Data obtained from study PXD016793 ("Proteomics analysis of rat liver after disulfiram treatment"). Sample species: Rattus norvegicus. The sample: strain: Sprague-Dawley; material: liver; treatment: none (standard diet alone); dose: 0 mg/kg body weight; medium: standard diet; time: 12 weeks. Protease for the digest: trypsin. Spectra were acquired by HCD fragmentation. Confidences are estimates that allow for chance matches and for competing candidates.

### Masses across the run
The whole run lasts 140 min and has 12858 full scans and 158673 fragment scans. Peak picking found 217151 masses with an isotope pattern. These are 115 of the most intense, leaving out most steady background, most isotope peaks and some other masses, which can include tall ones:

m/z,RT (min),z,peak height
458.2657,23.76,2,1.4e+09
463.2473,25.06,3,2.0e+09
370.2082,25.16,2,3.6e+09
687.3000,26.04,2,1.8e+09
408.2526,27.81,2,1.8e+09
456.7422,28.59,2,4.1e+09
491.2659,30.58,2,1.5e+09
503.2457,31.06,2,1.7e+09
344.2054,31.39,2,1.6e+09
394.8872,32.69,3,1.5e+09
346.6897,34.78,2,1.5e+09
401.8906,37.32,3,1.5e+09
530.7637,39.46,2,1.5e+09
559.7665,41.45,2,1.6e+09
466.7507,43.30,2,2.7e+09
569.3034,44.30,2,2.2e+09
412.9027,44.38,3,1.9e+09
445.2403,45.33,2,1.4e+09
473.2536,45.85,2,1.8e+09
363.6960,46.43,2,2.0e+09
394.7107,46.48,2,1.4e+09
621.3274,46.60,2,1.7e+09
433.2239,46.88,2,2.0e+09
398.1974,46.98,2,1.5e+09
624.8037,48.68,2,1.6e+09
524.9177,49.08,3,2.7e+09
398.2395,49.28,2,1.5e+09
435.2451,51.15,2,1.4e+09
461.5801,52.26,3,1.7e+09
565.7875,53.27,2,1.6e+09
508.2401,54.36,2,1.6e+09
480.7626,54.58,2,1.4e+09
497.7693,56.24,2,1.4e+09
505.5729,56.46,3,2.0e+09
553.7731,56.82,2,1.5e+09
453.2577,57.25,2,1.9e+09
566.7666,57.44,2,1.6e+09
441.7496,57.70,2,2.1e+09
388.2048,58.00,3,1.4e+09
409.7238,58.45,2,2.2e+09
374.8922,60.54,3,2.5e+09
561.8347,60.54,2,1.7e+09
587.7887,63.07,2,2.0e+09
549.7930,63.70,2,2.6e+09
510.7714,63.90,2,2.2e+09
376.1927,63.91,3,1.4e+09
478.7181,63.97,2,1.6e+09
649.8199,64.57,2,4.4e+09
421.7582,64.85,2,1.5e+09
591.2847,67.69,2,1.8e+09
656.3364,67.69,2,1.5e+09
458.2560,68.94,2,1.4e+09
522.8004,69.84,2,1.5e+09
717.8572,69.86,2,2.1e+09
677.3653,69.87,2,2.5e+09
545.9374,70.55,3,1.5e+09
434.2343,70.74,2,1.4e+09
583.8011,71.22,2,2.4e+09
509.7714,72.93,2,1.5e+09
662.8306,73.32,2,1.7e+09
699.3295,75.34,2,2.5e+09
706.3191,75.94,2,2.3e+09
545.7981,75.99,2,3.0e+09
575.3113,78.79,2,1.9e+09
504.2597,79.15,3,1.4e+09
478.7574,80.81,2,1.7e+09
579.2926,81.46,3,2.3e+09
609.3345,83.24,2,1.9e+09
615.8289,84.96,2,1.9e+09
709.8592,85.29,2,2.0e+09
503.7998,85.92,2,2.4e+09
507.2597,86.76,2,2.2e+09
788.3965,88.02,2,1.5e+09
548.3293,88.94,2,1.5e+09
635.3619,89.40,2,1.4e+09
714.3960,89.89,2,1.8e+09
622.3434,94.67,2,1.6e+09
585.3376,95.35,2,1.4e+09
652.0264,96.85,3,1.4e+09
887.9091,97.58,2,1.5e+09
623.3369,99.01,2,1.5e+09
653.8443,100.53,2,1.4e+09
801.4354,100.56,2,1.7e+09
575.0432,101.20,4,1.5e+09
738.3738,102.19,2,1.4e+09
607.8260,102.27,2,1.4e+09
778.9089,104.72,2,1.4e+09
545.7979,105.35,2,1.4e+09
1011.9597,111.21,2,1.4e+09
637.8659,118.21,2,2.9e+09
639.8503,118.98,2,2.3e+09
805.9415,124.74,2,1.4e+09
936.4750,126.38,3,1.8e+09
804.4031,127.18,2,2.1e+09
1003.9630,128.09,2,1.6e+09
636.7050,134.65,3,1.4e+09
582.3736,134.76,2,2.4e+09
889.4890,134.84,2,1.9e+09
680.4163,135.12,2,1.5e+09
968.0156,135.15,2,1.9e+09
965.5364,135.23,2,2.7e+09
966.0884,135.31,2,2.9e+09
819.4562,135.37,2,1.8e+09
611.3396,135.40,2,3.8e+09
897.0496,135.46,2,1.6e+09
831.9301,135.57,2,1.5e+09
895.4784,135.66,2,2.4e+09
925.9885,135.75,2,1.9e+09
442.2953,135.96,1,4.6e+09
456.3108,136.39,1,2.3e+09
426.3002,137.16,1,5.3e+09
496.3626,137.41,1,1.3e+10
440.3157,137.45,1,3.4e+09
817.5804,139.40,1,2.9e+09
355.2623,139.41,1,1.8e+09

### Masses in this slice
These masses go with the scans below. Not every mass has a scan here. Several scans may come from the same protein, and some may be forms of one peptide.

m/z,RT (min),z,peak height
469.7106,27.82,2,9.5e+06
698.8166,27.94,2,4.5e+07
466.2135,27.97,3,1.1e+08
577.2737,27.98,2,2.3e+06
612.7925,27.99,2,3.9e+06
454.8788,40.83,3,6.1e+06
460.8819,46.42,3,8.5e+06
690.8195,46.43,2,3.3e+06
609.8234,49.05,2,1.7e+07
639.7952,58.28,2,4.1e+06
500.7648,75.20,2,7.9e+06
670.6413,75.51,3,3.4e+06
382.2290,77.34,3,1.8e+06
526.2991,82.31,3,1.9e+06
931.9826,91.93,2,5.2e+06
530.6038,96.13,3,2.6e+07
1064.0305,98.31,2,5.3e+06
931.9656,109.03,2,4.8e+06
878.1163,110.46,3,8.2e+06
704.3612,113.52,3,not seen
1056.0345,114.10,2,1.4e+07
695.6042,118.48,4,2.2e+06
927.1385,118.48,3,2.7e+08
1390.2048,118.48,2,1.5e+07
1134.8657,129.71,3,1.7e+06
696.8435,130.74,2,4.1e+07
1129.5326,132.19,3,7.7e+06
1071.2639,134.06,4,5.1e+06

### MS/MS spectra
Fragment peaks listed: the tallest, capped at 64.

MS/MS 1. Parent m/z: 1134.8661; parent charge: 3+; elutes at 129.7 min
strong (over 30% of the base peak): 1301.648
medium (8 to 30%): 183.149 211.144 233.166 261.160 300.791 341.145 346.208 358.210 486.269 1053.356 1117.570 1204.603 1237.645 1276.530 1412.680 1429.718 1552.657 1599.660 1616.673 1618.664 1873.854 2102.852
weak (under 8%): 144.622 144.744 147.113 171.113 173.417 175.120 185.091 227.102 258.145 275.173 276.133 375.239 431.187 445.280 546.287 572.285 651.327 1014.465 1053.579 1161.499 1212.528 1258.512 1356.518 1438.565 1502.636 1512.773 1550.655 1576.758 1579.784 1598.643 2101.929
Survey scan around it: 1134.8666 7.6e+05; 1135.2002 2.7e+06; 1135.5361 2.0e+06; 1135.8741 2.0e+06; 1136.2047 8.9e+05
Fragment matches:
y1	147.113
y2	275.173
y3	346.208
y4	445.280
y10	1117.570
y11	1204.603
y12	1301.648
y12²⁺	651.327
y13	1429.718
y14	1576.758
b2	261.160
b5	546.287
b9	1161.499
b10	1276.530
b12	1502.636
b13	1616.673
b17	2101.929
y2-NH3	258.145
y12-CH4SO	1237.645
y13-NH3	1412.680
y14-CH4SO	1512.773
b10-H2O	1258.512
b13-H2O	1598.643
b13-NH3	1599.660
a2	233.166
internal VA	171.113
internal PL-CO	183.149
internal PS	185.091
internal PL	211.144
internal PE	227.102
internal FQ	276.133
internal PEN	341.145
internal PLF	358.210
internal PLFQ	486.269
Best candidate: FILDGW(+31.99)HEMDPENPLFQPSPSM(+15.99)NNLVAQK - more likely than not, 65% / FILDGWHEM(+31.99)DPENPLFQPSPSM(+15.99)NNLVAQK - less likely, 20%
Positional isomers that this scan does not fully resolve.

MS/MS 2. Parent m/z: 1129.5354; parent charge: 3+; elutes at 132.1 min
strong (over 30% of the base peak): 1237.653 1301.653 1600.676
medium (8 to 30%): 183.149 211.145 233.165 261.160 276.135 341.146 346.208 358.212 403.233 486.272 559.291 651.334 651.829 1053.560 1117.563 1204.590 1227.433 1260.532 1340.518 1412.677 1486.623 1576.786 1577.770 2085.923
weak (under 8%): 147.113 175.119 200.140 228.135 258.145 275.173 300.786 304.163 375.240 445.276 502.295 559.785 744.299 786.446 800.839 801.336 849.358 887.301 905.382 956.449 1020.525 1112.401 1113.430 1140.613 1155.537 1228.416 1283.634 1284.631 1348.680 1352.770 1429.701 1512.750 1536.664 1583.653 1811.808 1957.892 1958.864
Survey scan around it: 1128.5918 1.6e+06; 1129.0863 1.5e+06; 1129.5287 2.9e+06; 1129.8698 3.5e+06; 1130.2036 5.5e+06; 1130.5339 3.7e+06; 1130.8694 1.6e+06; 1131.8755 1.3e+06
Fragment matches:
y1	147.113
y2	275.173
y3	346.208
y4	445.276
y7	786.446
y9	1020.525
y10	1117.563
y10²⁺	559.291
y11	1204.590
y12	1301.653
y12²⁺	651.334
y13	1429.701
y14	1576.786
b2	261.160
b10	1260.532
b12	1486.623
b13	1600.676
b13²⁺	800.839
b14²⁺	849.358
b16	1957.892
b17	2085.923
y2-NH3	258.145
y12-CH4SO	1237.653
y12-H2O	1283.634
y12-NH3	1284.631
y13-NH3	1412.677
b13-CH4SO	1536.664
b13-NH3	1583.653
a2	233.165
internal PL-CO	183.149
internal NL-CO	200.140
internal PL	211.145
internal NL	228.135
internal FQ	276.135
internal PEN	341.146
internal PLF	358.212
internal PLFQ	486.272
b13²⁺ 13C	801.336
Best candidate: FILDGWHEM(+15.99)DPENPLFQPSPSM(+15.99)NNLVAQK - almost certain, 99%

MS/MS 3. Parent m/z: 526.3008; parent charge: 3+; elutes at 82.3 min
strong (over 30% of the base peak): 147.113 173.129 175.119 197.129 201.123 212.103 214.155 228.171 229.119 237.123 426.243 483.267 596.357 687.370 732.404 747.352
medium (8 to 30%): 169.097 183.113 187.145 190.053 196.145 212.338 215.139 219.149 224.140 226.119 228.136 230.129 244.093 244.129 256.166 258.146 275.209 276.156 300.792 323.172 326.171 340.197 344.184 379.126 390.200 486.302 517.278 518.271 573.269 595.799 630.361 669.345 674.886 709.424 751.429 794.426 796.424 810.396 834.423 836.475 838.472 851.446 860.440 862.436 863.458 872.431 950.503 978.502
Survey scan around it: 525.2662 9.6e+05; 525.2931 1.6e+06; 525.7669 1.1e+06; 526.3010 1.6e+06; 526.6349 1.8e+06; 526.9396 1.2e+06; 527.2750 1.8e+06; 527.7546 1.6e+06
Fragment matches:
y1	147.113
y2	275.209
y4	486.302
y11²⁺	674.886
y12²⁺	732.404
b2	229.119
a2	201.123
Best candidate: LDFLRPYSVPNKK - highly likely, 90%

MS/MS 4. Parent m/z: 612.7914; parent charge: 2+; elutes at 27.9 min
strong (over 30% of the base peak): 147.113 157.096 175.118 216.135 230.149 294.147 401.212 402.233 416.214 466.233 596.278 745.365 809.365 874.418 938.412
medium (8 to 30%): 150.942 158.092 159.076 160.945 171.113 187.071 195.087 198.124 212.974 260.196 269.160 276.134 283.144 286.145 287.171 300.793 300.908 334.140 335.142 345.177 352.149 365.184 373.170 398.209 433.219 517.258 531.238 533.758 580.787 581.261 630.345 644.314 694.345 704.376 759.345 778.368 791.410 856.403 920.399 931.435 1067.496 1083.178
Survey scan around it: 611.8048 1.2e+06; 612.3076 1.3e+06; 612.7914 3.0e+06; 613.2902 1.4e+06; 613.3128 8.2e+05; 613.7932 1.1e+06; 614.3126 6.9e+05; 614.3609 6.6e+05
Fragment matches:
y1	147.113
y2	294.147
y3	365.184
y4	466.233
y5	581.261
y6	694.345
y7	809.365
y8	938.412
y9²⁺	533.758
b2	159.076
b3	287.171
b4	416.214
b5	531.238
b6	644.314
b7	759.345
b9	931.435
y2-CH4SO	230.149
y4-CH4SO	402.233
y5-CH4SO	517.258
y6-CH4SO	630.345
y8-CH4SO	874.418
y8-H2O	920.399
b3-H2O	269.160
b4-H2O	398.209
internal SK-H2O	198.124
internal SK	216.135
internal SKE	345.177
internal KED	373.170
Best candidate: ASKEDIDTAM(+15.99)K - almost certain, 99%

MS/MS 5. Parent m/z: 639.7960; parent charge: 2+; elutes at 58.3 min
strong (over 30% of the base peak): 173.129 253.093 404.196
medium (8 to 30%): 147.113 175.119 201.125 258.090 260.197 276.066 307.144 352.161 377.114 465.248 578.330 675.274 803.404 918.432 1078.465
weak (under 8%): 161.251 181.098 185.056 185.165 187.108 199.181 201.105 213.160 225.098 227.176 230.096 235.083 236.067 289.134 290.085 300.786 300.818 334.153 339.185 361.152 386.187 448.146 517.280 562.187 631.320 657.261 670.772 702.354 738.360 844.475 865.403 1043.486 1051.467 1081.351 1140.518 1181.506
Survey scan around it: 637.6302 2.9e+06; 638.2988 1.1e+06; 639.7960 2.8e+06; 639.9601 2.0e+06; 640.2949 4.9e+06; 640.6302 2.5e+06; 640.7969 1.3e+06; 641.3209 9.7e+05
Fragment matches:
y1	147.113
y2	307.144
y3	404.196
y4	517.280
y5	631.320
y6	702.354
y7	803.404
y8	918.432
y9	1078.465
b2	201.125
b3	361.152
y2-H2O	289.134
y3-H2O	386.187
a2	173.129
internal PC(+57.02)-CO	230.096
internal PC(+57.02)	258.090
internal C(+57.02)D	276.066
internal C(+57.02)DT	377.114
internal C(+57.02)DTA	448.146
Best candidate: SIC(+57.02)DTANIPC(+57.02)K - almost certain, 99%
Looks chimeric with: DHVLLC(+57.02)EGEDC(+57.02)KSDLK, 3+, precursor 639.96. Ions: b2 253.093, y2 260.197, b3 352.161, b4 465.248, b5 578.330, b6 738.360, y7 865.403, y9 1051.467

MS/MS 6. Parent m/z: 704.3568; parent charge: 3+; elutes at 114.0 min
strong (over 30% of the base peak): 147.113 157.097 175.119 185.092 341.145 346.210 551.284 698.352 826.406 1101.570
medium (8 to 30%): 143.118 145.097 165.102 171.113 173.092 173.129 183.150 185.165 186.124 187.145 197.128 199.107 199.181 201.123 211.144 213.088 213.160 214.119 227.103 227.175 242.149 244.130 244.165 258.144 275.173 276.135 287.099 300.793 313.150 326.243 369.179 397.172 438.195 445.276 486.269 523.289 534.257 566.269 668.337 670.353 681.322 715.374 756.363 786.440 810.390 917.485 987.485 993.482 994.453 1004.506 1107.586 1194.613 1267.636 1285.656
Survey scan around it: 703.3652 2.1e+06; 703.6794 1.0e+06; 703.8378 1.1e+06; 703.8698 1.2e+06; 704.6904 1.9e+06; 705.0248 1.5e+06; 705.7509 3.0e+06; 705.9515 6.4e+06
Against scan 2, this peptide measures about 1275.54 Da lighter. Recurring here: scan 2's y1, y2, y3, y4 and y7.
Fragment matches:
y1	147.113
y2	275.173
y3	346.210
y4	445.276
y7	786.440
y8	917.485
y9	1004.506
y10	1101.570
y12	1285.656
b2	227.103
b3	341.145
b4	438.195
b5	551.284
b6	698.352
b7	826.406
y2-NH3	258.144
y9-NH3	987.485
y12-H2O	1267.636
b5-NH3	534.257
b6-NH3	681.322
a2	199.107
a3	313.150
a5	523.289
a6	670.353
internal VA-CO	143.118
internal PS-CO	157.097
internal VA	171.113
internal PL-CO	183.150
internal PS	185.092
internal LV-CO	185.165
internal PL	211.144
internal LV	213.160
internal FQ	276.135
internal PSPS	369.179
internal PLFQ	486.269
Best candidate: PENPLFQPSPSMNNLVAQK - almost certain, 99%

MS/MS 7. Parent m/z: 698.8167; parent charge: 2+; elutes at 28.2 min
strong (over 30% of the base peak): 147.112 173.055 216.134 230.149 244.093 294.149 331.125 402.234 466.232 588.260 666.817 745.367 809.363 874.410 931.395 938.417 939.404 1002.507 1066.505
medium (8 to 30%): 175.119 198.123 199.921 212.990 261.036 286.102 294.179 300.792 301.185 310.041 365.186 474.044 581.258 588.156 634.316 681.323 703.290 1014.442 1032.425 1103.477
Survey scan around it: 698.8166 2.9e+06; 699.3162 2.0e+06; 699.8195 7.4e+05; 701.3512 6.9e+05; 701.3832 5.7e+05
Against scan 4, the neutral mass is about 172.05 Da heavier. Shared peaks include that scan's y1, y2, y3, y4, y5, y7 and y8. Shifted by that mass: scan 4's b2 to 331.125 (b4 here), b4 to 588.260 (b6 here), b5 to 703.290 (b7 here), b7 to 931.395 (b9 here), b9 to 1103.477 (b11 here).
Fragment matches:
y1	147.112
y2	294.149
y3	365.186
y4	466.232
y5	581.258
y7	809.363
y8	938.417
y9	1066.505
b2	173.055
b3	244.093
b4	331.125
b6	588.260
b7	703.290
b9	931.395
b11	1103.477
y2-CH4SO	230.149
y3-CH4SO	301.185
y4-CH4SO	402.234
y7-CH4SO	745.367
y8-CH4SO	874.410
y9-CH4SO	1002.507
b10-H2O	1014.442
prec-CH4SO²⁺	666.817
internal SK-H2O	198.123
internal SK	216.134
Best candidate: GDASKEDIDTAM(+15.99)K - almost certain, 99%

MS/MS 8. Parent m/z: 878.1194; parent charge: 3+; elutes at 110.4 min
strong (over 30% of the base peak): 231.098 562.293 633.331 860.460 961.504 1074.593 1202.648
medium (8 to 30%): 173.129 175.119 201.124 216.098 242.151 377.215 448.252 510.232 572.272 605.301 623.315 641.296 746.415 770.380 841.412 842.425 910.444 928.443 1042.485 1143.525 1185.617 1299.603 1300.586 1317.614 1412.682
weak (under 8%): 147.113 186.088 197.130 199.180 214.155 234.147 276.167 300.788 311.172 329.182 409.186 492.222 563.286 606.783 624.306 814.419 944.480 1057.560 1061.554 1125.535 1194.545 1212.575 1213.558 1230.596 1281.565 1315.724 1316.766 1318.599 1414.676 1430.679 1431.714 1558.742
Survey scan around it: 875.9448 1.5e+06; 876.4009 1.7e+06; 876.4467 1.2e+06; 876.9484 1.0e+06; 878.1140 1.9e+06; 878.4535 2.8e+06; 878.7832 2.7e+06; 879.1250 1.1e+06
Fragment matches:
y1	175.119
y2	276.167
y3	377.215
y4	448.252
y5	562.293
y6	633.331
y7	746.415
y8	860.460
y9	961.504
y10	1074.593
y11	1202.648
y12	1315.724
b4	409.186
b5	510.232
b6	623.315
b7	770.380
b8	841.412
b9	928.443
b10	1042.485
b11	1143.525
b11²⁺	572.272
b12	1230.596
b13	1317.614
b14	1430.679
b15	1558.742
y9-NH3	944.480
y10-NH3	1057.560
y11-NH3	1185.617
b5-H2O	492.222
b6-H2O	605.301
b9-H2O	910.444
b11-H2O	1125.535
b12-H2O	1212.575
b12-NH3	1213.558
b12-H2O²⁺	606.783
b13-H2O	1299.603
b13-NH3	1300.586
b14-H2O	1412.682
internal SL-CO	173.129
internal AN	186.088
internal SL	201.124
internal LQ-CO	214.155
internal NT	216.098
internal LQ	242.151
internal SLQ-H2O	311.172
internal SLQ	329.182
Best candidate: AAEHTIFASNTSSLQITNIANATTR - almost certain, 99%

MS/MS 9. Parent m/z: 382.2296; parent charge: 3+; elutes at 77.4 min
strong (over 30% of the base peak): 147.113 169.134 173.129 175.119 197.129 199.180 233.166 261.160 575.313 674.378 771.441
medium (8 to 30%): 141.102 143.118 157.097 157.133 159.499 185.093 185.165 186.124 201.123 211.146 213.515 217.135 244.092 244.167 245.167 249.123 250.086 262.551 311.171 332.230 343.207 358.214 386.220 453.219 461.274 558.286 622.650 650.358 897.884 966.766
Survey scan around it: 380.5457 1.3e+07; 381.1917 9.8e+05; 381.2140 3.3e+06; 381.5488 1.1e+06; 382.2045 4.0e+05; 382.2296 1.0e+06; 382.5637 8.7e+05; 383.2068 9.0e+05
Fragment matches:
y1	147.113
y3	332.230
y4	461.274
y5	575.313
y6	674.378
y7	771.441
y7²⁺	386.220
b2	261.160
y5-NH3	558.286
a2	233.166
internal PV-CO	169.134
internal GK	186.124
internal PV	197.129
internal NE	244.092
internal PVN	311.171
Best candidate: FLLPVNEGKK - almost certain, 99%

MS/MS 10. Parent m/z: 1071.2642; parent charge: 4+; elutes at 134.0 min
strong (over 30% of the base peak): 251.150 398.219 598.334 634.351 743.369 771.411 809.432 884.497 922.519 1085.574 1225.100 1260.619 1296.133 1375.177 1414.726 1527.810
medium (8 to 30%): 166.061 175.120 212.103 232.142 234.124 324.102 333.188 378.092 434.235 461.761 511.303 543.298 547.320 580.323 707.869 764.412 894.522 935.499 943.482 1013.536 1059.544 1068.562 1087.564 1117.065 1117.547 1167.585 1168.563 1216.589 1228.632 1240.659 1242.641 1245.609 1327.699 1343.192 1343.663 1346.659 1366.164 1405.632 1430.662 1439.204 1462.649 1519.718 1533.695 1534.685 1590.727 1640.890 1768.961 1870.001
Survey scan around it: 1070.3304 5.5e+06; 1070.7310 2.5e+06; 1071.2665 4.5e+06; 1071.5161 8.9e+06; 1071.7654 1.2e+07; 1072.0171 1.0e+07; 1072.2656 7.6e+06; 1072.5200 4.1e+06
Fragment matches:
y1	175.120
y2	232.142
y3	333.188
y4	434.235
y5	547.320
y6	634.351
y7	771.411
y8	884.497
y9	1013.536
y11	1240.659
y12	1327.699
y13	1414.726
y13²⁺	707.869
y14	1527.810
y14²⁺	764.412
y15	1640.890
y16	1768.961
y17	1870.001
y17²⁺	935.499
y19²⁺	1059.544
y20²⁺	1117.065
y21²⁺	1167.585
y22²⁺	1225.100
y23²⁺	1260.619
y24²⁺	1296.133
y25²⁺	1346.659
y26²⁺	1375.177
y28²⁺	1439.204
b2	251.150
b3	398.219
b4	511.303
b5	598.334
b7	809.432
b8	922.519
b8²⁺	461.761
b9	1085.574
b9²⁺	543.298
b10	1245.609
b11	1405.632
b12	1462.649
b13	1533.695
b14	1590.727
y22-NH3²⁺	1216.589
y26-H2O²⁺	1366.164
b5-H2O	580.323
b9-NH3	1068.562
a8	894.522
internal PN	212.103
internal YC(+57.02)	324.102
internal C(+57.02)C(+57.02)G	378.092
b13 13C	1534.685
Best candidate: IHFISPNIYC(+57.02)C(+57.02)GAGTAADTDM(+15.99)TTQLISSNLELHSLTTGR - almost certain, 99%

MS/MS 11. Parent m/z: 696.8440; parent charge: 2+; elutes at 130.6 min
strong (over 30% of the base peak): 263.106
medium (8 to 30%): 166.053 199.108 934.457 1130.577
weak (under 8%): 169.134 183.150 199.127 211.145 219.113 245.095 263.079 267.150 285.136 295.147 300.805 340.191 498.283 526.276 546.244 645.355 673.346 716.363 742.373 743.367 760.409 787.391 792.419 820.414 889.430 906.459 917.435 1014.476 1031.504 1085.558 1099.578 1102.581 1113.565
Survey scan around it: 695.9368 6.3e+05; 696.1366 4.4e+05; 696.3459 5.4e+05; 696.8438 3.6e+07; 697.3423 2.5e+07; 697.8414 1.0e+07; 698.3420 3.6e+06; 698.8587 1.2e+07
Fragment matches:
y1	166.053
y2	263.106
b2	219.113
b5	526.276
b6	673.346
b7	820.414
b8	934.457
b9	1031.504
b10	1130.577
y2-CH4SO	199.108
y2-H2O	245.095
b8-NH3	917.435
b9-NH3	1014.476
a5	498.283
a6	645.355
a7	792.419
a8	906.459
a10	1102.581
internal FF-CO	267.150
internal HF	285.136
internal FF	295.147
internal HFFN	546.244
Best candidate: FAGLHFFNPVPM(+15.99) - almost certain, 98%

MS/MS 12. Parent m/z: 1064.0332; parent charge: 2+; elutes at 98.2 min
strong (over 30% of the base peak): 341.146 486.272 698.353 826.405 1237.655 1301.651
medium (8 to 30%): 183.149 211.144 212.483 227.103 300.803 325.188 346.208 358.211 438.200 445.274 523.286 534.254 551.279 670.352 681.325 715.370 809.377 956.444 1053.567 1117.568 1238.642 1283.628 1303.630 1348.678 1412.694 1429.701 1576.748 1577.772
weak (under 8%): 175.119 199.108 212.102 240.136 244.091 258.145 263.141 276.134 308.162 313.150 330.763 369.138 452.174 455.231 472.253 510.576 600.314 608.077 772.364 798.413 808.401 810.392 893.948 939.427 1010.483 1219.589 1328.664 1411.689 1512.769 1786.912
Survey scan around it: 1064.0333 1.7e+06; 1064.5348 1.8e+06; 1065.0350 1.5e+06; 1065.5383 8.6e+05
Relative to scan 6, this peptide measures about 16.00 Da heavier. Recurring here: that scan's b2, b3, b4, b5, b6, b7, y3 and y4. Shifted by that mass: that scan's y10 to 1117.568, y12 to 1301.651.
Fragment matches:
y3	346.208
y4	445.274
y10	1117.568
y12	1301.651
y13	1429.701
y13²⁺	715.370
y14	1576.748
y16	1786.912
y16²⁺	893.948
b2	227.103
b3	341.146
b4	438.200
b5	551.279
b6	698.353
b7	826.405
b9	1010.483
y2-NH3	258.145
y10-CH4SO	1053.567
y12-CH4SO	1237.655
y12-H2O	1283.628
y13-H2O	1411.689
y13-NH3	1412.694
y14-CH4SO	1512.769
b5-NH3	534.254
b6-NH3	681.325
b7-H2O	808.401
b7-NH3	809.377
a2	199.108
a3	313.150
a5	523.286
a6	670.352
a7	798.413
internal PL-CO	183.149
internal PL	211.144
internal NP	212.102
internal EN	244.091
internal FQ	276.134
internal NPL	325.188
internal PLF	358.211
internal NPLF	472.253
internal PLFQ	486.272
Best candidate: PENPLFQPSPSM(+15.99)NNLVAQK - almost certain, 98%

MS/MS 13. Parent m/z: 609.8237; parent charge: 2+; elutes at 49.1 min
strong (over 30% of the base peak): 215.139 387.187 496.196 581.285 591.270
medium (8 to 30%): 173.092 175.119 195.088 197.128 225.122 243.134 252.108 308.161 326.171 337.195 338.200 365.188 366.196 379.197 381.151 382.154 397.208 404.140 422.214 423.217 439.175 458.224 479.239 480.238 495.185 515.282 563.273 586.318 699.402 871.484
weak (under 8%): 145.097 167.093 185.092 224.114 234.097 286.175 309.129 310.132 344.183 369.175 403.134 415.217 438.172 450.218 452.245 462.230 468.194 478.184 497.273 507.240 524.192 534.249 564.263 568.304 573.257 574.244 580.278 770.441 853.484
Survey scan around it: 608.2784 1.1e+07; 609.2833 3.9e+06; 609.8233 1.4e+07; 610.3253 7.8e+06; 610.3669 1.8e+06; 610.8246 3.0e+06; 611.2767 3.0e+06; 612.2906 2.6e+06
Fragment matches: no assignments
Best candidate: unassigned

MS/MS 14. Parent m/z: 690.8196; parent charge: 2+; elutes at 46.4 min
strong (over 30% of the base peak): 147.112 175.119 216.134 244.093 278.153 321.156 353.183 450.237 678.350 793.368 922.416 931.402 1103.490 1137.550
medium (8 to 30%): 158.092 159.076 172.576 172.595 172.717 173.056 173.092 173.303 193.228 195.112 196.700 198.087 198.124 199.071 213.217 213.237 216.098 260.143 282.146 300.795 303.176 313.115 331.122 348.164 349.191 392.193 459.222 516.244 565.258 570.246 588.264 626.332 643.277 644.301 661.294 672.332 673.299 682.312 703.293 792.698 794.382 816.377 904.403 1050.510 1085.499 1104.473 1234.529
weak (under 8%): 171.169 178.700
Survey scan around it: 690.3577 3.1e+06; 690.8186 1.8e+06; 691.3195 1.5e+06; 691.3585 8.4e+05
Relative to scan 7, the neutral mass is about 15.99 Da lighter. Recurring here: that scan's b2, b3, b4, b6, b7, b9, b11 and y1. Moved by the same mass: scan 7's y2 to 278.153, y3 to 349.191, y4 to 450.237, y5 to 565.258, y7 to 793.368.
Fragment matches:
y1	147.112
y2	278.153
y3	349.191
y4	450.237
y5	565.258
y6	678.350
y7	793.368
y8	922.416
y9	1050.510
y10	1137.550
b2	173.056
b3	244.093
b4	331.122
b5	459.222
b6	588.264
b7	703.293
b8	816.377
b9	931.402
b11	1103.490
b12	1234.529
y2-H2O	260.143
y8-H2O	904.403
b4-H2O	313.115
b6-H2O	570.246
a3	216.098
prec-NH3²⁺	682.312
internal AS	159.076
internal TA	173.092
internal SK-H2O	198.124
internal SK	216.134
Best candidate: GDASKEDIDTAMK - almost certain, 99%

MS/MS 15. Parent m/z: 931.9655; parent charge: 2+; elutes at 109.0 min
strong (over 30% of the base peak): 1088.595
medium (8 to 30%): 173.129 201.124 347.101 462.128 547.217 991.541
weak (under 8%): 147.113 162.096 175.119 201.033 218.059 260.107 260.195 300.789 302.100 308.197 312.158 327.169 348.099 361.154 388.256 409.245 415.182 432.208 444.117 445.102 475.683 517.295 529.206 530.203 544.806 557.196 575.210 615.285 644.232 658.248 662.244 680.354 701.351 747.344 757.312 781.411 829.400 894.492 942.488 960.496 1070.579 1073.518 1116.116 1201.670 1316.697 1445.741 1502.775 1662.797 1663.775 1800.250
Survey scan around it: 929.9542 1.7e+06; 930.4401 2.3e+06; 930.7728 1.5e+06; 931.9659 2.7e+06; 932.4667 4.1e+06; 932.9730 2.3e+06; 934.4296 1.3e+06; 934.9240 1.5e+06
Fragment matches:
y1	147.113
y2	260.195
y3	388.256
y4	517.295
y5	680.354
y6	781.411
y7	894.492
y8	991.541
y9	1088.595
y9²⁺	544.806
y10	1201.670
y11	1316.697
y12	1445.741
y13	1502.775
y14	1662.797
b2	201.124
b3	361.154
b5	547.217
b6	662.244
y9-H2O	1070.579
b5-H2O	529.206
b6-H2O	644.232
b7-H2O	757.312
a2	173.129
internal C(+57.02)G	218.059
internal VC(+57.02)	260.107
internal GED	302.100
internal LPP	308.197
internal C(+57.02)GE	347.101
internal PPLT	409.245
internal GEDL	415.182
internal C(+57.02)GED	462.128
internal PPLTYE	701.351
Best candidate: TVC(+57.02)GEDLPPLTYEQLK - almost certain, 99%

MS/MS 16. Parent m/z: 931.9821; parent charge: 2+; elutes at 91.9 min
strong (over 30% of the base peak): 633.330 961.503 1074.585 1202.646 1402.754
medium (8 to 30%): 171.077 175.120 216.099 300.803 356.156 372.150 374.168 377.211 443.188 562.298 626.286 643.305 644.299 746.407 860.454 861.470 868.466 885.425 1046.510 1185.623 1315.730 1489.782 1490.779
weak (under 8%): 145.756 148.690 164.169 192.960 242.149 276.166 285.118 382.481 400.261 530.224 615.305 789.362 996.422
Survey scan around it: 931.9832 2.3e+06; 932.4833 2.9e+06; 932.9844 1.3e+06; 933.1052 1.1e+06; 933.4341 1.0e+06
Against scan 8, this peptide measures about 769.39 Da lighter. Recurring here: scan 8's y5, y6, y7, y8, y9, y10, y11 and y12. Moved by the same mass: scan 8's b15 to 789.362 (b8 here).
Fragment matches:
y1	175.120
y2	276.166
y3	377.211
y5	562.298
y6	633.330
y7	746.407
y8	860.454
y9	961.503
y10	1074.585
y11	1202.646
y12	1315.730
y13	1402.754
y14	1489.782
b4	374.168
b8	789.362
y11-NH3	1185.623
b4-H2O	356.156
b5-H2O	443.188
b6-H2O	530.224
b7-H2O	643.305
b7-NH3	644.299
b9-NH3	885.425
internal NT	216.099
internal LQ	242.149
y14 13C	1490.779
Best candidate: ASNTSSLQITNIANATTR - almost certain, 99%

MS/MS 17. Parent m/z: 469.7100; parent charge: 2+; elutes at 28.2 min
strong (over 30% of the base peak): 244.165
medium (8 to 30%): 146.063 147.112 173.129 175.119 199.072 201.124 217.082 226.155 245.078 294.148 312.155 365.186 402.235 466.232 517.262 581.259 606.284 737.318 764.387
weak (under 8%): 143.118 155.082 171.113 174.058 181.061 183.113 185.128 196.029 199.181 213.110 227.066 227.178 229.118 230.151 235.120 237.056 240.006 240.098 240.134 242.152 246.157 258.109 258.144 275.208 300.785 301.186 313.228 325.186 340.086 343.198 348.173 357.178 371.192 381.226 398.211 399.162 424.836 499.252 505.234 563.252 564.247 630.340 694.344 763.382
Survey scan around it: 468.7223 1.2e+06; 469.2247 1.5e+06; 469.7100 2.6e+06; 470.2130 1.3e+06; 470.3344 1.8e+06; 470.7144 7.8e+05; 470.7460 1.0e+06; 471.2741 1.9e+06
Against scan 4, this peptide measures about 286.16 Da lighter. The peaks in common include that scan's y1, y2, y3, y4, y5 and y6. Moved by the same mass: that scan's b5 to 245.078 (b2 here).
Fragment matches:
y1	147.112
y2	294.148
y3	365.186
y4	466.232
y5	581.259
y6	694.344
b2	245.078
y2-CH4SO	230.151
y3-CH4SO	301.186
y4-CH4SO	402.235
y5-CH4SO	517.262
y5-H2O	563.252
b2-H2O	227.066
a2	217.082
Best candidate: EDIDTAM(+15.99)K - almost certain, 99%

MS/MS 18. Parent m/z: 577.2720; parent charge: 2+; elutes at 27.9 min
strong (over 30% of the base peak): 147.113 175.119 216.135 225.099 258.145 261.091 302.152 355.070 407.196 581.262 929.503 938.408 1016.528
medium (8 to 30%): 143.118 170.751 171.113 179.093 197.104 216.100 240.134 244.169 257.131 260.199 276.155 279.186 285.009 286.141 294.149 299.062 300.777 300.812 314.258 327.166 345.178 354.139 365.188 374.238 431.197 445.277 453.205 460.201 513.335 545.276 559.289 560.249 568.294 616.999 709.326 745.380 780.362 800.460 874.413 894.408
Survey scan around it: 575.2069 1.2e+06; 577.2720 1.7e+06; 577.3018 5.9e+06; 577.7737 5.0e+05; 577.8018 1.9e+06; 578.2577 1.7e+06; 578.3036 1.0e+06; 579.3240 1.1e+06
Against scan 4, the neutral mass is about 71.04 Da lighter. The two peak together, so the shorter may have broken off the longer in the ion source. Recurring here: scan 4's y1, y2, y3, y5 and y8. Shifted by that mass: scan 4's b3 to 216.135 (b2 here), b4 to 345.178 (b3 here), b5 to 460.201 (b4 here).
Fragment matches:
y1	147.113
y2	294.149
y3	365.188
y5	581.262
y8	938.408
b2	216.135
b3	345.178
b4	460.201
y8-CH4SO	874.413
b3-H2O	327.166
prec-CH4SO²⁺	545.276
Best candidate: SKEDIDTAM(+15.99)K - almost certain, 99%

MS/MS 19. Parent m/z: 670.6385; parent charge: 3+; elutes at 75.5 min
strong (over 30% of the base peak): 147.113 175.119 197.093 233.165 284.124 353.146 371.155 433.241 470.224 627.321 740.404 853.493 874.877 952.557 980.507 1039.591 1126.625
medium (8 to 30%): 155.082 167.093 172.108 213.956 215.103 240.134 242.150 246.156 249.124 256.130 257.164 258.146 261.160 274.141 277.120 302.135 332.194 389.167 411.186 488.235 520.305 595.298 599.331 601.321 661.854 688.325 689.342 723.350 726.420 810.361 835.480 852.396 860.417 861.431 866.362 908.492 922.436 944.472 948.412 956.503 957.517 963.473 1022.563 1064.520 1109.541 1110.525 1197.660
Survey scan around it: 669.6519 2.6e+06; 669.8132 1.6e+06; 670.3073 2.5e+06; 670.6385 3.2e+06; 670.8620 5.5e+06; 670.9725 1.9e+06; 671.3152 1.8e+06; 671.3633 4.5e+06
Fragment matches:
y1	175.119
y4	595.298
y5	723.350
y6	852.396
y7	980.507
y8	1109.541
y10²⁺	688.325
y12²⁺	810.361
y13²⁺	874.877
y14²⁺	948.412
b2	261.160
y7-NH3	963.473
y13-NH3²⁺	866.362
a2	233.165
Best candidate: LFEEDEHEKEQFC(+57.02)IR isolated at M+1 - almost certain, 99%

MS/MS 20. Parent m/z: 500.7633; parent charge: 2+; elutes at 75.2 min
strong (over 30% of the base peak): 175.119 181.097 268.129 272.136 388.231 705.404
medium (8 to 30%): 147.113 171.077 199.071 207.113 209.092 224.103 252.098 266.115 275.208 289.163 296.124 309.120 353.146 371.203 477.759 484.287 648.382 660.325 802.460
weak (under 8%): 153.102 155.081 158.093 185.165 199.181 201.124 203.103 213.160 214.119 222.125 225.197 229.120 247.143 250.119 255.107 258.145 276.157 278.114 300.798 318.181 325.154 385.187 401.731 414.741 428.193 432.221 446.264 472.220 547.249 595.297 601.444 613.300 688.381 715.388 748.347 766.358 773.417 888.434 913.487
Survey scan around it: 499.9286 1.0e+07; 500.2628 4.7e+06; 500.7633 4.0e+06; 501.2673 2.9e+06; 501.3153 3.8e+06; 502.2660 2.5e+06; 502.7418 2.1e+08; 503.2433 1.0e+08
Fragment matches:
y1	175.119
y2	289.163
y3	388.231
y5	648.382
y6	705.404
y7	802.460
y7²⁺	401.731
b2	199.071
b3	296.124
b4	353.146
b6	613.300
y1-NH3	158.093
y2-NH3	272.136
y3-NH3	371.203
y4-NH3	484.287
y6-NH3	688.381
b3-H2O	278.114
a2	171.077
a3	268.129
internal PG	155.081
internal IV-CO	185.165
internal IV	213.160
internal VN	214.119
internal GFI	318.181
Best candidate: D(-18.01)TPGFIVNR - about even, 55% / DT(-18.01)PGFIVNR - less likely, 30%
Positional isomers that this scan does not fully resolve.

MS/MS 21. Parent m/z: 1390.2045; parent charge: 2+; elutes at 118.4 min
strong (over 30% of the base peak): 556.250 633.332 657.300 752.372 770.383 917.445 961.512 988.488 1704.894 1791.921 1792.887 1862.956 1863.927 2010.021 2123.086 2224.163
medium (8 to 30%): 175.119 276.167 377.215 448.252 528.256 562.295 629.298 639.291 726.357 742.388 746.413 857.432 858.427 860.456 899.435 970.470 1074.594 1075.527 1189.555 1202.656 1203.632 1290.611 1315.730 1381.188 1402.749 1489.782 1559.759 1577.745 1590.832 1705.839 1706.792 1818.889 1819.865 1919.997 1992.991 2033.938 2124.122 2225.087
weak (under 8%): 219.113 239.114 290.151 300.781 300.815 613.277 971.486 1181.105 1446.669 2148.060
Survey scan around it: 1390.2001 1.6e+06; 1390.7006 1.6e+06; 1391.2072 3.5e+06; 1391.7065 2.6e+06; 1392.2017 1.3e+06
Against scan 8, the neutral mass is about 147.06 Da heavier. Recurring here: scan 8's y5, y6, y7, y8, y9, y10, y11 and y12. Shifted by that mass: scan 8's b4 to 556.250 (b5 here), b5 to 657.300 (b6 here), b6 to 770.383 (b7 here), b7 to 917.445 (b8 here), b8 to 988.488 (b9 here).
Fragment matches:
y1	175.119
y2	276.167
y3	377.215
y4	448.252
y5	562.295
y6	633.332
y7	746.413
y8	860.456
y9	961.512
y10	1074.594
y11	1202.656
y12	1315.730
y13	1402.749
y14	1489.782
y15	1590.832
y16	1704.894
y17	1791.921
y18	1862.956
y19	2010.021
y20	2123.086
y21	2224.163
y22²⁺	1181.105
b2	219.113
b3	290.151
b5	556.250
b6	657.300
b7	770.383
b8	917.445
b9	988.488
b10	1075.527
b11	1189.555
b12	1290.611
b15	1577.745
b16	1705.839
b17	1818.889
y19-NH3	1992.991
b6-H2O	639.291
b7-H2O	752.372
b8-H2O	899.435
b9-H2O	970.470
b14-H2O	1446.669
b15-H2O	1559.759
a5	528.256
a7	742.388
prec-H2O²⁺	1381.188
internal HT	239.114
Best candidate: FAAEHTIFASNTSSLQITNIANATTR - almost certain, 99%

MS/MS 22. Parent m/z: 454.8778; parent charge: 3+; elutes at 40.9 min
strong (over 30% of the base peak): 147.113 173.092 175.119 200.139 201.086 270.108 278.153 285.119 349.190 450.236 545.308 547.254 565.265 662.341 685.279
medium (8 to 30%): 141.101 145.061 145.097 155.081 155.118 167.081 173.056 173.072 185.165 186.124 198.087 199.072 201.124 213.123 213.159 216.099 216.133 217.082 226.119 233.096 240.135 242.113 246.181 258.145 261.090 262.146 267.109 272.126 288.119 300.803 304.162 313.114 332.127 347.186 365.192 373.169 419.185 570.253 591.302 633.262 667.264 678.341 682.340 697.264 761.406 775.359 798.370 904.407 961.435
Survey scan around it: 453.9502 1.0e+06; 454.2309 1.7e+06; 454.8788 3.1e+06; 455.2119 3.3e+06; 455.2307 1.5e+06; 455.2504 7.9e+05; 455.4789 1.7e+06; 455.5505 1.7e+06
Compared with scan 14, this peptide measures about 18.01 Da lighter. Recurring here: that scan's b2, y1, y2, y3, y4, y5 and y6. Shifted by that mass: scan 14's b7 to 685.279, y7 to 775.359, y8 to 904.407.
Fragment matches:
y1	147.113
y2	278.153
y3	349.190
y4	450.236
y5	565.265
y6	678.341
y7	775.359
y8	904.407
b2	173.056
b7	685.279
y5-H2O	547.254
b4-H2O	313.114
b6-H2O	570.253
b7-H2O	667.264
a2	145.061
a3	216.099
internal DTA-H2O	270.108
internal DTA	288.119
Best candidate: GDASKED(-18.01)IDTAMK - more likely than not, 75% / GDASKE(-18.01)DIDTAMK - less likely, 5%
Positional isomers that this scan does not fully resolve.

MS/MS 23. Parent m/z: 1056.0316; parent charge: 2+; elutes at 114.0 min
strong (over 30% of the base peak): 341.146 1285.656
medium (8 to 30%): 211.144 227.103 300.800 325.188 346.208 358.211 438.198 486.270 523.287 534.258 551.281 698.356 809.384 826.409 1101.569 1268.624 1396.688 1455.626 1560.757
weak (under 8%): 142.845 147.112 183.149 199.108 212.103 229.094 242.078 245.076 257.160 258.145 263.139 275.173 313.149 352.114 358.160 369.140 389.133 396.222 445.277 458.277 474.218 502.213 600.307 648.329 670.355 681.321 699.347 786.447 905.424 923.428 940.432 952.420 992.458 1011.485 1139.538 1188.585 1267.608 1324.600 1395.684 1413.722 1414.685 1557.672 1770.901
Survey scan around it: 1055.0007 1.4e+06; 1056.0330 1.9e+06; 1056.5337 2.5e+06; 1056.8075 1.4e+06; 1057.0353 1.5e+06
The same neutral mass as scan 6, at another charge and at about the same time. Shared peaks include scan 6's b7, y1, y2, y3, y4, y7, y10 and y12.
Fragment matches:
y1	147.112
y2	275.173
y3	346.208
y4	445.277
y7	786.447
y10	1101.569
y12	1285.656
y13	1413.722
y16	1770.901
b2	227.103
b3	341.146
b4	438.198
b5	551.281
b6	698.356
b7	826.409
y2-H2O	257.160
y2-NH3	258.145
y12-NH3	1268.624
y13-NH3	1396.688
b5-NH3	534.258
b6-NH3	681.321
b7-NH3	809.384
a2	199.108
a3	313.149
a5	523.287
a6	670.355
internal PL-CO	183.149
internal PL	211.144
internal NP	212.103
internal NN	229.094
internal NPL	325.188
internal PLF	358.211
internal PLFQ	486.270
Best candidate: PENPLFQPSPSMNNLVAQK - almost certain, 99%

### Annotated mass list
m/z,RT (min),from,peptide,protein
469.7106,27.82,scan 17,EDIDTAM(+15.99)K,Hadh
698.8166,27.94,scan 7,GDASKEDIDTAM(+15.99)K,Hadh
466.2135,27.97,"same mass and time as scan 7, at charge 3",GDASKEDIDTAM(+15.99)K,Hadh
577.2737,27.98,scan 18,SKEDIDTAM(+15.99)K,Hadh
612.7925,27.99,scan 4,ASKEDIDTAM(+15.99)K,Hadh
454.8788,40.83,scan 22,GDASKED(-18.01)IDTAMK (site uncertain),Hadh
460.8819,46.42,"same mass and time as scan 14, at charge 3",GDASKEDIDTAMK,Hadh
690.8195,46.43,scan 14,GDASKEDIDTAMK,Hadh
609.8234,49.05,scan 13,unknown,-
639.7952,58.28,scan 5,SIC(+57.02)DTANIPC(+57.02)K,Rnase4
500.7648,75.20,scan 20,D(-18.01)TPGFIVNR (site uncertain),Hadh
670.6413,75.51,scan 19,LFEEDEHEKEQFC(+57.02)IR isolated at M+1,Akap2
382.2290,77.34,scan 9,FLLPVNEGKK,Sbds
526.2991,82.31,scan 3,LDFLRPYSVPNKK,Psmb7
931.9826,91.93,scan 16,ASNTSSLQITNIANATTR,Hadh
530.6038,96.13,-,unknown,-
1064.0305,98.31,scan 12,PENPLFQPSPSM(+15.99)NNLVAQK,Hadh
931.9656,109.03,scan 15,TVC(+57.02)GEDLPPLTYEQLK,Cyp51a1
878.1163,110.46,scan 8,AAEHTIFASNTSSLQITNIANATTR,Hadh
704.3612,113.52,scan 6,PENPLFQPSPSMNNLVAQK,Hadh
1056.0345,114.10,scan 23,PENPLFQPSPSMNNLVAQK,Hadh
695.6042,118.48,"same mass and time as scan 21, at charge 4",FAAEHTIFASNTSSLQITNIANATTR,Hadh
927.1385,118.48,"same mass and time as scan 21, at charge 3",FAAEHTIFASNTSSLQITNIANATTR,Hadh
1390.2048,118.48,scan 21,FAAEHTIFASNTSSLQITNIANATTR,Hadh
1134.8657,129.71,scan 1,FILDGW(+31.99)HEMDPENPLFQPSPSM(+15.99)NNLVAQK (site uncertain),Hadh
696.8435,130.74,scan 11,FAGLHFFNPVPM(+15.99),Hadh
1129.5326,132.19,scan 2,FILDGWHEM(+15.99)DPENPLFQPSPSM(+15.99)NNLVAQK,Hadh
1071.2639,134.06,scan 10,IHFISPNIYC(+57.02)C(+57.02)GAGTAADTDM(+15.99)TTQLISSNLELHSLTTGR,Psmb7

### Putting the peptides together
- Scans 1, 2, 4, 6, 7, 8, 11, 12, 14, 16, 17, 18, 20, 21, 22 and 23: 11 peptides of Hydroxyacyl-coenzyme A dehydrogenase, mitochondrial (Hadh, Q9WVK7). These scans cover residues 137-162, 166-177, 213-221, 237-249 and 272-300 of its 314 residues.
- Scans 3 and 10: 2 peptides of Proteasome subunit beta type-7 (Psmb7, Q9JHW0). These scans cover residues 77-115 and 226-238 of its 277 residues.